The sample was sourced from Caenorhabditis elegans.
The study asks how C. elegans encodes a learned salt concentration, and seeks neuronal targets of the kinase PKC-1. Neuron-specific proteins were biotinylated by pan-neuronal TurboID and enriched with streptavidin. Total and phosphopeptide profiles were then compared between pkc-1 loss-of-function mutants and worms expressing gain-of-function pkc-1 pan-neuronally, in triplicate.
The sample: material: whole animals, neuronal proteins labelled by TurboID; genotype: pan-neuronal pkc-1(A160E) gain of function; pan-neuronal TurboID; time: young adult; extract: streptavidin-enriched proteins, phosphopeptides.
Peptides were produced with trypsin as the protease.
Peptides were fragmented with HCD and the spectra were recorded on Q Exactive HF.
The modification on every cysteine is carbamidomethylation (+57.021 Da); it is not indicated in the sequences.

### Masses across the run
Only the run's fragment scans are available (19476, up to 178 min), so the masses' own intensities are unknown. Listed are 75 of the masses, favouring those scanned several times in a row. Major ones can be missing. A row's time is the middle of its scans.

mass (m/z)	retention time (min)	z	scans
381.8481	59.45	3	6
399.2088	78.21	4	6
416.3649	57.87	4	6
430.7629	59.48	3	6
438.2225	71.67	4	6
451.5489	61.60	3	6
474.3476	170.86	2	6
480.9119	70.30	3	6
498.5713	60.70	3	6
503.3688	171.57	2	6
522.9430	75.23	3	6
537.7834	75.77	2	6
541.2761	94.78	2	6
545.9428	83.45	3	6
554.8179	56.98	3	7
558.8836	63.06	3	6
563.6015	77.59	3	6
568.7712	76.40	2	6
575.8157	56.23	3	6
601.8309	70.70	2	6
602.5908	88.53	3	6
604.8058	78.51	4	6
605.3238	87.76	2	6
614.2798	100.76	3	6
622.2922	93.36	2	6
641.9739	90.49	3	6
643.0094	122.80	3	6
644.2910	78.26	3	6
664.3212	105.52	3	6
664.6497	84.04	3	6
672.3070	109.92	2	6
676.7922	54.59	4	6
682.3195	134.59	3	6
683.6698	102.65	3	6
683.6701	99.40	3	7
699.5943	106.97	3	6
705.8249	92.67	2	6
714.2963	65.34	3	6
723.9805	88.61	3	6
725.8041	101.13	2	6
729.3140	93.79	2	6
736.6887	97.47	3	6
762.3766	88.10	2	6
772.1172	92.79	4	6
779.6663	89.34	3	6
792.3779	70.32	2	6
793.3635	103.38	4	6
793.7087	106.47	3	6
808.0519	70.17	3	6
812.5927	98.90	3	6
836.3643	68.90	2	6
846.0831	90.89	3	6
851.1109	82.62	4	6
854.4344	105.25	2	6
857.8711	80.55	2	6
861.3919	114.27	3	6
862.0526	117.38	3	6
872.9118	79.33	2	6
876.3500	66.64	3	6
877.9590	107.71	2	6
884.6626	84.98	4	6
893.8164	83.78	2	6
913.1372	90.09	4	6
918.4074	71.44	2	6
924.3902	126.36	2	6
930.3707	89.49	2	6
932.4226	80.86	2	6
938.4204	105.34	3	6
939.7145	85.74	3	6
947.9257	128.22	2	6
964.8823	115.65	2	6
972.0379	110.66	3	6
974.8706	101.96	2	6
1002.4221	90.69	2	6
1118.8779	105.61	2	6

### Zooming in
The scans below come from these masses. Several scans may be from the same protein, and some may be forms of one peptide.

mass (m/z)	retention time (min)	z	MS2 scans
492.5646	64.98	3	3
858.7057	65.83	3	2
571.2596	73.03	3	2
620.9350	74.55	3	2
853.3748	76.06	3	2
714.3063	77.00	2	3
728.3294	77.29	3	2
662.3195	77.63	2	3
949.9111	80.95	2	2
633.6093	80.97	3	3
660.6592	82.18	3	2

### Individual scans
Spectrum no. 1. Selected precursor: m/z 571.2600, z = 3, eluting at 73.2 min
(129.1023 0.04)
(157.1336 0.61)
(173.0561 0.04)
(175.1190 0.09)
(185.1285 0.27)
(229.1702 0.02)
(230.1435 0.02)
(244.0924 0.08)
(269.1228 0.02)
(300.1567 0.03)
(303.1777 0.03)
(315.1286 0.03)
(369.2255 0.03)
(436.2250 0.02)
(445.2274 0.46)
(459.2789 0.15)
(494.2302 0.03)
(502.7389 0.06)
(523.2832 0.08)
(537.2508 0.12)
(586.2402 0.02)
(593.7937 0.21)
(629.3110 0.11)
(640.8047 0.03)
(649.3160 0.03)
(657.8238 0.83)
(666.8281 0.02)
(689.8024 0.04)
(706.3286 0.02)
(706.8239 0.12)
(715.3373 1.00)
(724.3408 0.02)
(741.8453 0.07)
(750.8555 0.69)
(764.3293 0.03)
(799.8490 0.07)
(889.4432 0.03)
Possible peptides:
#1 IADGALS[+79.9663]DSEVDRQR (99%)
Protein: LNS2/PITP domain-containing protein (lpin-1, Q9XXT5)
Annotated peaks: 157.1336 = a2, 173.0561 = internal DG, 175.1190 = y1, 185.1285 = b2, 230.1435 = y3(2+), 244.0924 = internal ADG, 300.1567 = b3, 303.1777 = y2, 315.1286 = internal ADGA, 436.2250 = y7-H2O(2+), 445.2274 = y7(2+), 459.2789 = y3, 494.2302 = y8-NH3(2+), 502.7389 = y8(2+), 523.2832 = b6-H2O, 537.2508 = y9-H3PO4(2+), 586.2402 = y9(2+), 593.7937 = y10-H3PO4(2+), 629.3110 = y11-H3PO4(2+), 657.8238 = y12-H3PO4(2+), 715.3373 = y13-H3PO4(2+), 750.8555 = y14-H3PO4(2+), 764.3293 = y13(2+), 799.8490 = y14(2+), 889.4432 = y7

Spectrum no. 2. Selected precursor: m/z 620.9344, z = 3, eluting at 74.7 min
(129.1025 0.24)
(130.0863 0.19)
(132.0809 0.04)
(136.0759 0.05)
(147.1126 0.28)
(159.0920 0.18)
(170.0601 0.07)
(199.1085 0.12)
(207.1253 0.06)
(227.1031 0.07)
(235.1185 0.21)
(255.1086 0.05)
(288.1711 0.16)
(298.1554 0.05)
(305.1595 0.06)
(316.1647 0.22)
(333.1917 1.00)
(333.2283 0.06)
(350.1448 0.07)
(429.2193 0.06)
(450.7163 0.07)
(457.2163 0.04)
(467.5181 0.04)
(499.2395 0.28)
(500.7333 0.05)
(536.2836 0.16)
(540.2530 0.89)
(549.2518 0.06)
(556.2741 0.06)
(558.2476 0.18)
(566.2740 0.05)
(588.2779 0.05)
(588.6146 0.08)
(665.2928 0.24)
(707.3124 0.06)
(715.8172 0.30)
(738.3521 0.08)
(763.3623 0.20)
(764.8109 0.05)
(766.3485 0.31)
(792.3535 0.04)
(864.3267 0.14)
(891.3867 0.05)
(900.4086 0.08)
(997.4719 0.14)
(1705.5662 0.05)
Possible peptides:
#1 DRNAT[+79.9663]PEPHDVTDWK (99%)
Protein: LNS2/PITP domain-containing protein (lpin-1, Q9XXT5)
Annotated peaks: 129.1025 = y1-H2O, 130.0863 = y1-NH3, 147.1126 = y1, 159.0920 = Imm-W, 199.1085 = internal PE-CO, 207.1253 = internal PH-CO, 227.1031 = internal PE, 235.1185 = internal PH, 255.1086 = b2-NH3, 316.1647 = y2-NH3, 333.1917 = y2, 350.1448 = internal PHD, 429.2193 = a4, 450.7163 = y7(2+), 457.2163 = b4, 499.2395 = y8(2+), 500.7333 = b9-H3PO4(2+), 540.2530 = b5-H3PO4, 558.2476 = b10-H3PO4(2+), 588.2779 = prec-H3PO4(3+), 588.6146 = prec-H3PO4(3+)+i, 665.2928 = internal PHDVTD, 715.8172 = b13-H3PO4(2+), 763.3623 = y6, 764.8109 = b13(2+), 766.3485 = b7-H3PO4, 864.3267 = b7, 900.4086 = y7, 997.4719 = y8

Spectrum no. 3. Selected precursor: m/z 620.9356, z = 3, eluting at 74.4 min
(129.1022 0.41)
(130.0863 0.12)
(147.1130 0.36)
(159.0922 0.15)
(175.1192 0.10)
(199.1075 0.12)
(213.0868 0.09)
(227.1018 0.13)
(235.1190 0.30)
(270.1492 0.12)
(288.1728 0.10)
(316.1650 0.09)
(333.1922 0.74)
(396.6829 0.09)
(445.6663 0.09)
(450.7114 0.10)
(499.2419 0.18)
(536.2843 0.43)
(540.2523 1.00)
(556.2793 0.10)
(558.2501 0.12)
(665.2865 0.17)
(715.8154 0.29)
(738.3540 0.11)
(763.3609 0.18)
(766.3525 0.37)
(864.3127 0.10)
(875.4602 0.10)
Same precursor as scan 2 and at about the same time. Shared peaks include that scan's b7, y1, y2, y6, y7(2+) and y8(2+).
Possible peptides:
#1 DRNAT[+79.9663]PEPHDVTDWK (99%)
Protein: LNS2/PITP domain-containing protein (lpin-1, Q9XXT5)
Annotated peaks: 129.1022 = y1-H2O, 130.0863 = y1-NH3, 147.1130 = y1, 159.0922 = Imm-W, 199.1075 = internal PE-CO, 227.1018 = internal PE, 235.1190 = internal PH, 316.1650 = y2-NH3, 333.1922 = y2, 450.7114 = y7(2+), 499.2419 = y8(2+), 540.2523 = b5-H3PO4, 558.2501 = b10-H3PO4(2+), 665.2865 = internal PHDVTD, 715.8154 = b13-H3PO4(2+), 763.3609 = y6, 766.3525 = b7-H3PO4, 864.3127 = b7

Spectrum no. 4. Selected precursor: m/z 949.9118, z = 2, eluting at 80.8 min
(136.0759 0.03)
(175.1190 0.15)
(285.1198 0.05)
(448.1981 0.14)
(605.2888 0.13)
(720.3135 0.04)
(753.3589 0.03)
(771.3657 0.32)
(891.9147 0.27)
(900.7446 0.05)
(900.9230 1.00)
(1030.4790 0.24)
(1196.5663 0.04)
Possible peptides:
#1 EADRIADGALS[+79.9663]DSEVDR (90%)
Protein: LNS2/PITP domain-containing protein (lpin-1, Q9XXT5)
Annotated peaks: 175.1190 = y1, 605.2888 = y5, 720.3135 = y6, 753.3589 = b7-H2O, 771.3657 = b7, 900.9230 = prec-H3PO4(2+), 1030.4790 = y10-H3PO4, 1196.5663 = b12-H3PO4

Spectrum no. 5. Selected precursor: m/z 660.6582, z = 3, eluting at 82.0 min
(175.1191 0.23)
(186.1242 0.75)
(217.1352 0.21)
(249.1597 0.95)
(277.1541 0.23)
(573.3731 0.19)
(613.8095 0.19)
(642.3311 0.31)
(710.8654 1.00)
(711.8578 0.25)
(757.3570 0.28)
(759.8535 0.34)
Possible peptides:
#1 YLGKPPS[+79.9663]VTSIDSGHVSR (45%)
#2 YLGKPPSVTS[+79.9663]IDSGHVSR (25%)
#3 YLGKPPSVT[+79.9663]SIDSGHVSR (20%)
Protein: LNS2/PITP domain-containing protein (lpin-1, Q9XXT5)
Annotated peaks (first sequence): 175.1191 = y1, 186.1242 = internal GK, 249.1597 = a2, 277.1541 = b2, 613.8095 = y12-H3PO4(2+), 642.3311 = y6, 710.8654 = y14-H3PO4(2+), 757.3570 = y7, 759.8535 = y14(2+)

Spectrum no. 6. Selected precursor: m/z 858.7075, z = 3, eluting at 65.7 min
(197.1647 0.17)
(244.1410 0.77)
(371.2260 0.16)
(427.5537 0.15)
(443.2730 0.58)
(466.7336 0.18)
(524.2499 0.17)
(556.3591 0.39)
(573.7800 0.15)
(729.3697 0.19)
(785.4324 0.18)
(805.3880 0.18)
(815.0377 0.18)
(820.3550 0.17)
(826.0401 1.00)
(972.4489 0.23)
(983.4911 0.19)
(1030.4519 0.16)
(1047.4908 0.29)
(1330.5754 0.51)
Possible peptides:
#1 KLEETQNENEDVDM[+15.9949]NDIAKS[+79.9663]R (99%)
Protein: LNS2/PITP domain-containing protein (lpin-1, Q9XXT5)
Annotated peaks: 244.1410 = y2-H3PO4, 371.2260 = b3, 443.2730 = y4-H3PO4, 466.7336 = y8-H3PO4(2+), 524.2499 = y9-H3PO4(2+), 556.3591 = y5-H3PO4, 573.7800 = y10-H3PO4(2+), 729.3697 = b6, 785.4324 = y7-H3PO4, 826.0401 = prec-H3PO4(3+), 972.4489 = b8, 1030.4519 = y8, 1047.4908 = y9-H3PO4, 1330.5754 = b11

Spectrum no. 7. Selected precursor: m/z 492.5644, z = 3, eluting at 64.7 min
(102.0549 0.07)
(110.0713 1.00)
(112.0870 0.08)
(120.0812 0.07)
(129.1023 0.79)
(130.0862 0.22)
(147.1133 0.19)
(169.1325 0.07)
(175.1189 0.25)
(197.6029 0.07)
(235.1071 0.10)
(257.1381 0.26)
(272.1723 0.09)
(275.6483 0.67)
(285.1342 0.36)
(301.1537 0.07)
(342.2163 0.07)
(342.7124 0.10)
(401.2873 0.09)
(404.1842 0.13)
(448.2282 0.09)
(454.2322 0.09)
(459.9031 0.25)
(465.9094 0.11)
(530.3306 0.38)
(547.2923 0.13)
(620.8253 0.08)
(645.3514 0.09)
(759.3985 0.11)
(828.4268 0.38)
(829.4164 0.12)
Possible peptides:
#1 HFHKS[+79.9663]NDEILR (99%)
Protein: LNS2/PITP domain-containing protein (lpin-1, Q9XXT5)
Annotated peaks: 102.0549 = Imm-E, 110.0713 = Imm-H, 112.0870 = Imm-R-NH3, 120.0812 = Imm-F, 175.1189 = y1, 257.1381 = a2, 275.6483 = b4(2+), 285.1342 = b2, 401.2873 = y3, 404.1842 = b3-H2O, 459.9031 = prec-H3PO4(3+), 530.3306 = y4, 547.2923 = y9-H3PO4(2+), 620.8253 = y10-H3PO4(2+), 645.3514 = y5, 759.3985 = y6, 828.4268 = y7-H3PO4

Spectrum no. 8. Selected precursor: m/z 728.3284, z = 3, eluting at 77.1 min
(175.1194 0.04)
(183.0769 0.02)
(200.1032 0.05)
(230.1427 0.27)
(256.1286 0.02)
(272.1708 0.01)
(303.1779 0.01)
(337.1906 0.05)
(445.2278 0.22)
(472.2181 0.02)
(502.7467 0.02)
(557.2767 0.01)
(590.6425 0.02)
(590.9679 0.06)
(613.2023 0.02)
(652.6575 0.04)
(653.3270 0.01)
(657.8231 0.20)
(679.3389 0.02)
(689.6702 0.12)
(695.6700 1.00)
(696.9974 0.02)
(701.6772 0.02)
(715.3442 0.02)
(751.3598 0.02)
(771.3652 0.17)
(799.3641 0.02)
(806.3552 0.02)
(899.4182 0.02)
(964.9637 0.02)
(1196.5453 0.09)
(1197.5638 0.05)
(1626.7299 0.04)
Compared with scan 1, the neutral mass is about 471.21 Da heavier. Shared peaks include scan 1's y1, y2, y3(2+), y7(2+) and y8(2+). Shifted by that mass: scan 1's b3 to 771.3652 (b7 here).
Possible peptides:
#1 EADRIADGALS[+79.9663]DSEVDRQR (99%)
Protein: LNS2/PITP domain-containing protein (lpin-1, Q9XXT5)
Annotated peaks: 175.1194 = y1, 183.0769 = b2-H2O, 230.1427 = y3(2+), 303.1779 = y2, 337.1906 = y5(2+), 445.2278 = y7(2+), 472.2181 = b4, 502.7467 = y8(2+), 557.2767 = y4-NH3, 657.8231 = y12-H3PO4(2+), 695.6700 = prec-H3PO4(3+), 715.3442 = y13-H3PO4(2+), 771.3652 = b7, 899.4182 = b9, 1196.5453 = b12-H3PO4, 1626.7299 = b16-H3PO4

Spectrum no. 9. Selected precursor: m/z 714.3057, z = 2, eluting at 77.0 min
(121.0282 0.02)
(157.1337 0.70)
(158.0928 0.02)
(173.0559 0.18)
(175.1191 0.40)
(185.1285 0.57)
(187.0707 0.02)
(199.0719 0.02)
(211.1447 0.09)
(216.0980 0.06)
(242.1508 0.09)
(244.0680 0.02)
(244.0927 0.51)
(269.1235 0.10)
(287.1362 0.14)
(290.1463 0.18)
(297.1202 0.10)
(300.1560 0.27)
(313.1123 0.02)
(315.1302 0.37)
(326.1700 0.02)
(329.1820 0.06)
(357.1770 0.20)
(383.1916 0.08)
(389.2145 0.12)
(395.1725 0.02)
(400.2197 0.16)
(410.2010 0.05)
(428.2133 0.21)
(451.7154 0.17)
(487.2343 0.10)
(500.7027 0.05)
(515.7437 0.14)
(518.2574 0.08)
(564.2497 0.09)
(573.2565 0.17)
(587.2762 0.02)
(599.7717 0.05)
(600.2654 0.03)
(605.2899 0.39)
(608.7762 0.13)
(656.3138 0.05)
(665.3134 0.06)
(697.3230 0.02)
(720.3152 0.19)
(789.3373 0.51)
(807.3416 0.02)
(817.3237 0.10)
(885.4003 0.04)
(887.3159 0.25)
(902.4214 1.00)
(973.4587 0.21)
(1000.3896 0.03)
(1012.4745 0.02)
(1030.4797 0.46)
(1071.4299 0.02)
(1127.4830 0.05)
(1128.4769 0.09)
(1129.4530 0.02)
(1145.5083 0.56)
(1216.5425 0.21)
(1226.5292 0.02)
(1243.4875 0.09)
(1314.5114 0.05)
Against scan 1, the neutral mass is about 284.16 Da lighter. The peaks in common include scan 1's b2, b3 and y1. Shifted by that mass: scan 1's y7 to 605.2899 (y5 here).
Possible peptides:
#1 IADGALS[+79.9663]DSEVDR (99%)
Protein: LNS2/PITP domain-containing protein (lpin-1, Q9XXT5)
Annotated peaks: 157.1337 = a2, 158.0928 = y1-NH3, 173.0559 = internal DG, 175.1191 = y1, 185.1285 = b2, 187.0707 = internal AD, 242.1508 = internal GAL, 244.0927 = internal ADG, 290.1463 = y2, 300.1560 = b3, 315.1302 = internal ADGA, 329.1820 = a4, 357.1770 = b4, 389.2145 = y3, 395.1725 = y7-H3PO4(2+), 400.2197 = a5, 410.2010 = b5-H2O, 428.2133 = b5, 451.7154 = y8-H3PO4(2+), 487.2343 = y9-H3PO4(2+), 500.7027 = y8(2+), 515.7437 = y10-H3PO4(2+), 518.2574 = y4, 573.2565 = y11-H3PO4(2+), 587.2762 = y5-H2O, 605.2899 = y5, 608.7762 = y12-H3PO4(2+), 665.3134 = prec-H3PO4(2+), 720.3152 = y6, 789.3373 = y7-H3PO4, 887.3159 = y7, 902.4214 = y8-H3PO4, 973.4587 = y9-H3PO4, 1000.3896 = y8, 1030.4797 = y10-H3PO4, 1071.4299 = y9, 1145.5083 = y11-H3PO4, 1216.5425 = y12-H3PO4, 1243.4875 = y11, 1314.5114 = y12

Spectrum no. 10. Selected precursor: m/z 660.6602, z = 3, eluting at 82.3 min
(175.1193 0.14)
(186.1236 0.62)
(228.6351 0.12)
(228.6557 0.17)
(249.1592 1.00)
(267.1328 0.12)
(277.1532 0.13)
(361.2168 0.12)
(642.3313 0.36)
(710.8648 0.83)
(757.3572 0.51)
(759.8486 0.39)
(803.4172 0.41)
Possible peptides:
#1 YLGKPPS[+79.9663]VTSIDSGHVSR (40%)
#2 YLGKPPSVT[+79.9663]SIDSGHVSR (25%)
#3 YLGKPPSVTS[+79.9663]IDSGHVSR (25%)
Protein: LNS2/PITP domain-containing protein (lpin-1, Q9XXT5)
Annotated peaks (first sequence): 175.1193 = y1, 186.1236 = internal GK, 249.1592 = a2, 277.1532 = b2, 361.2168 = y3, 642.3313 = y6, 710.8648 = y14-H3PO4(2+), 757.3572 = y7, 759.8486 = y14(2+), 803.4172 = y16-H3PO4(2+)

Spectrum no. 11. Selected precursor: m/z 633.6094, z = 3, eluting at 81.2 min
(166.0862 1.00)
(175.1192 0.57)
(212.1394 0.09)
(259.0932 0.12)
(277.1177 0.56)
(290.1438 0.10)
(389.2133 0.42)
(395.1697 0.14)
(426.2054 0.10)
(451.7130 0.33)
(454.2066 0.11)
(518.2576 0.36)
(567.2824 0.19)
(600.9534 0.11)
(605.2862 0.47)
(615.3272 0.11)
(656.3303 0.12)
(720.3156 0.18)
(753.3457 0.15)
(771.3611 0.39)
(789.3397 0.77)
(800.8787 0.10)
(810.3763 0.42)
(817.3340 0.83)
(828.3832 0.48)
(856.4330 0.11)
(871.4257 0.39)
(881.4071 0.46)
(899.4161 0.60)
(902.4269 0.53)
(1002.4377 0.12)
Same neutral mass as scan 4, in a different charge state and at about the same time. Shared peaks include that scan's b7, y1, y5 and y6.
Possible peptides:
#1 EADRIADGALS[+79.9663]DSEVDR (99%)
Protein: LNS2/PITP domain-containing protein (lpin-1, Q9XXT5)
Annotated peaks: 175.1192 = y1, 290.1438 = y2, 389.2133 = y3, 395.1697 = y7-H3PO4(2+), 451.7130 = y8-H3PO4(2+), 454.2066 = b4-H2O, 518.2576 = y4, 567.2824 = b5-H2O, 600.9534 = prec-H3PO4(3+), 605.2862 = y5, 656.3303 = b6, 720.3156 = y6, 753.3457 = b7-H2O, 771.3611 = b7, 789.3397 = y7-H3PO4, 800.8787 = y15-H3PO4(2+), 810.3763 = b8-H2O, 828.3832 = b8, 871.4257 = a9, 881.4071 = b9-H2O, 899.4161 = b9, 902.4269 = y8-H3PO4

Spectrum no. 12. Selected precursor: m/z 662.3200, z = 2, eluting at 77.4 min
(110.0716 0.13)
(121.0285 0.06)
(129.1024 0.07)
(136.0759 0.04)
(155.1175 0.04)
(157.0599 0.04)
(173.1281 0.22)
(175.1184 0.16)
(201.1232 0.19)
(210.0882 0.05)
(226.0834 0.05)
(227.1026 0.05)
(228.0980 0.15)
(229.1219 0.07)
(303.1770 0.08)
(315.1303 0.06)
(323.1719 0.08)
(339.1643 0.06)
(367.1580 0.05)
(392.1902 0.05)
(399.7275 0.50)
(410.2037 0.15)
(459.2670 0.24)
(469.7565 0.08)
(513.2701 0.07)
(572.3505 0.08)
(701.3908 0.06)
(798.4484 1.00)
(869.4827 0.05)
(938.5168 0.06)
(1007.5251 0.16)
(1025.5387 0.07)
Possible peptides:
#1 LSSS[+79.9663]APELGVQR (90%)
#2 LSS[+79.9663]SAPELGVQR (10%)
Protein: IRK_C domain-containing protein (irk-3, A0A1C3NSK2)
Annotated peaks (first sequence): 173.1281 = a2, 175.1184 = y1, 201.1232 = b2, 227.1026 = internal PE, 303.1770 = y2, 399.7275 = y7(2+), 459.2670 = y4, 469.7565 = y9-H3PO4(2+), 513.2701 = y10-H3PO4(2+), 572.3505 = y5, 701.3908 = y6, 798.4484 = y7, 869.4827 = y8, 1025.5387 = y10-H3PO4

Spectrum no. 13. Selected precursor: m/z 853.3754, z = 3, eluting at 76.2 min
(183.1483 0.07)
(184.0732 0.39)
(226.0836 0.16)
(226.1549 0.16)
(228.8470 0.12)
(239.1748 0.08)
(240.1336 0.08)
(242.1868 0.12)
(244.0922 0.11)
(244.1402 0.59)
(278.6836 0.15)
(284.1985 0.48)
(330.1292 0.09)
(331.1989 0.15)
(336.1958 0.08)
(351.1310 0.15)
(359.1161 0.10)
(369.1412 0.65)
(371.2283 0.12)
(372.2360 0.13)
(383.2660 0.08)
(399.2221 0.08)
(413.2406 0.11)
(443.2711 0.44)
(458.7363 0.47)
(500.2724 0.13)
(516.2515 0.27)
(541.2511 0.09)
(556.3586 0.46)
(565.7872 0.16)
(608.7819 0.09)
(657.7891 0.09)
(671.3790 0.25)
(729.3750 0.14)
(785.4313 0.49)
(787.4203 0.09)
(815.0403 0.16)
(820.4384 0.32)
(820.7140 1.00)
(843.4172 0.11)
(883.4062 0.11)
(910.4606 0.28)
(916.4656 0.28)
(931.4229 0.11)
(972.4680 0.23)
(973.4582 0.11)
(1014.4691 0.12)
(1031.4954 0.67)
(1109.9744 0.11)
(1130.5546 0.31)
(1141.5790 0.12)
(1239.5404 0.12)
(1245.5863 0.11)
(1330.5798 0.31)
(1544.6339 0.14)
Against scan 6, the neutral mass is about 16.00 Da lighter. Recurring here: scan 6's b3, b6, b8 and b11.
Possible peptides:
#1 KLEETQNENEDVDMNDIAKS[+79.9663]R (99%)
Protein: LNS2/PITP domain-containing protein (lpin-1, Q9XXT5)
Annotated peaks: 226.0836 = internal NE-H2O, 242.1868 = b2, 244.0922 = internal NE, 244.1402 = y2-H3PO4, 278.6836 = y5-H3PO4(2+), 330.1292 = internal DVD, 336.1958 = y6-H3PO4(2+), 371.2283 = b3, 372.2360 = y3-H3PO4, 443.2711 = y4-H3PO4, 458.7363 = y8-H3PO4(2+), 500.2724 = b4, 516.2515 = y9-H3PO4(2+), 541.2511 = y4, 556.3586 = y5-H3PO4, 565.7872 = y10-H3PO4(2+), 671.3790 = y6-H3PO4, 729.3750 = b6, 785.4313 = y7-H3PO4, 820.7140 = prec-H3PO4(3+), 843.4172 = b7, 883.4062 = y7, 916.4656 = y8-H3PO4, 972.4680 = b8, 1031.4954 = y9-H3PO4, 1109.9744 = y19-H3PO4(2+), 1130.5546 = y10-H3PO4, 1245.5863 = y11-H3PO4, 1330.5798 = b11

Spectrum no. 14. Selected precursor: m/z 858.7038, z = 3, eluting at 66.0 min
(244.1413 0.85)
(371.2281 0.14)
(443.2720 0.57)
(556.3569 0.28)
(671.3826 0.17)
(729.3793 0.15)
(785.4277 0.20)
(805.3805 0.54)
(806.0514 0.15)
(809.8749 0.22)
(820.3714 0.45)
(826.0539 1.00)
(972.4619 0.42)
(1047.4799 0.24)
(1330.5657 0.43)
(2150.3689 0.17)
The same precursor as scan 6 and at about the same time. Shared peaks include that scan's b3, b6, b8 and b11.
Possible peptides:
#1 KLEETQNENEDVDM[+15.9949]NDIAKS[+79.9663]R (99%)
Protein: LNS2/PITP domain-containing protein (lpin-1, Q9XXT5)
Annotated peaks: 244.1413 = y2-H3PO4, 371.2281 = b3, 443.2720 = y4-H3PO4, 556.3569 = y5-H3PO4, 671.3826 = y6-H3PO4, 729.3793 = b6, 785.4277 = y7-H3PO4, 826.0539 = prec-H3PO4(3+), 972.4619 = b8, 1047.4799 = y9-H3PO4, 1330.5657 = b11

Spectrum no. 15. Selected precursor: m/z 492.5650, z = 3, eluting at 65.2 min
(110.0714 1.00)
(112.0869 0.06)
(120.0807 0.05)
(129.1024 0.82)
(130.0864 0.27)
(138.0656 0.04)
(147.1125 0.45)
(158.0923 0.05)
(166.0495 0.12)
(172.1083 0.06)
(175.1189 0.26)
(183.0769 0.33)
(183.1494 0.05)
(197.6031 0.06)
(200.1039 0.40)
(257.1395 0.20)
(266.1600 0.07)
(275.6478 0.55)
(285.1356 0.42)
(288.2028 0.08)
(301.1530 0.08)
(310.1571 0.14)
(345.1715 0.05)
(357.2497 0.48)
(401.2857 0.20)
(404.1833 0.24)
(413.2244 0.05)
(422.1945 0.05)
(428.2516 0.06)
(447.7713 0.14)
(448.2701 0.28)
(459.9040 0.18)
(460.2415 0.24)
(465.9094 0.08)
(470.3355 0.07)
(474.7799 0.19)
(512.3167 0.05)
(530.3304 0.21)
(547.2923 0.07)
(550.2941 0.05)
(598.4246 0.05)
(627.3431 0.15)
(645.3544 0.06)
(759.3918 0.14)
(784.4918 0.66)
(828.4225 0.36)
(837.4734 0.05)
The same precursor as scan 7. Recurring here: that scan's b2, b4(2+), y1, y3, y4, y5 and y6.
Possible peptides:
#1 HFHKS[+79.9663]NDEILR (99%)
Protein: LNS2/PITP domain-containing protein (lpin-1, Q9XXT5)
Annotated peaks: 110.0714 = Imm-H, 112.0869 = Imm-R-NH3, 120.0807 = Imm-F, 158.0923 = y1-NH3, 175.1189 = y1, 257.1395 = a2, 266.1600 = internal HK, 275.6478 = b4(2+), 285.1356 = b2, 288.2028 = y2, 310.1571 = b5-H3PO4(2+), 401.2857 = y3, 404.1833 = b3-H2O, 422.1945 = b3, 459.9040 = prec-H3PO4(3+), 460.2415 = prec-H3PO4(3+)+i, 512.3167 = y4-H2O, 530.3304 = y4, 547.2923 = y9-H3PO4(2+), 550.2941 = b4, 627.3431 = y5-H2O, 645.3544 = y5, 759.3918 = y6, 828.4225 = y7-H3PO4

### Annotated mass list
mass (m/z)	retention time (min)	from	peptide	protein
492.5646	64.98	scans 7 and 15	HFHKS[+79.9663]NDEILR	lpin-1
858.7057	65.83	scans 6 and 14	KLEETQNENEDVDM[+15.9949]NDIAKS[+79.9663]R	lpin-1
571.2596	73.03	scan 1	IADGALS[+79.9663]DSEVDRQR	lpin-1
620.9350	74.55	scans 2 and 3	DRNAT[+79.9663]PEPHDVTDWK	lpin-1
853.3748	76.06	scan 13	KLEETQNENEDVDMNDIAKS[+79.9663]R	lpin-1
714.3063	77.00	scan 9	IADGALS[+79.9663]DSEVDR	lpin-1
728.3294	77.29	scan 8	EADRIADGALS[+79.9663]DSEVDRQR	lpin-1
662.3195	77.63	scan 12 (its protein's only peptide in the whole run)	LSSS[+79.9663]APELGVQR (site uncertain)	irk-3 (rests on one peptide)
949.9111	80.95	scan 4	EADRIADGALS[+79.9663]DSEVDR	lpin-1
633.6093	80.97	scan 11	EADRIADGALS[+79.9663]DSEVDR	lpin-1
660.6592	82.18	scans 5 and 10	YLGKPPS[+79.9663]VTSIDSGHVSR (site uncertain)	lpin-1

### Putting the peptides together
- Scans 1, 2, 3, 4, 5, 6, 7, 8, 9, 10, 11, 13, 14 and 15: 8 peptides of LNS2/PITP domain-containing protein (lpin-1, Q9XXT5). These scans cover residues 124-144, 234-244, 306-339 and 413-430 of its 794 residues.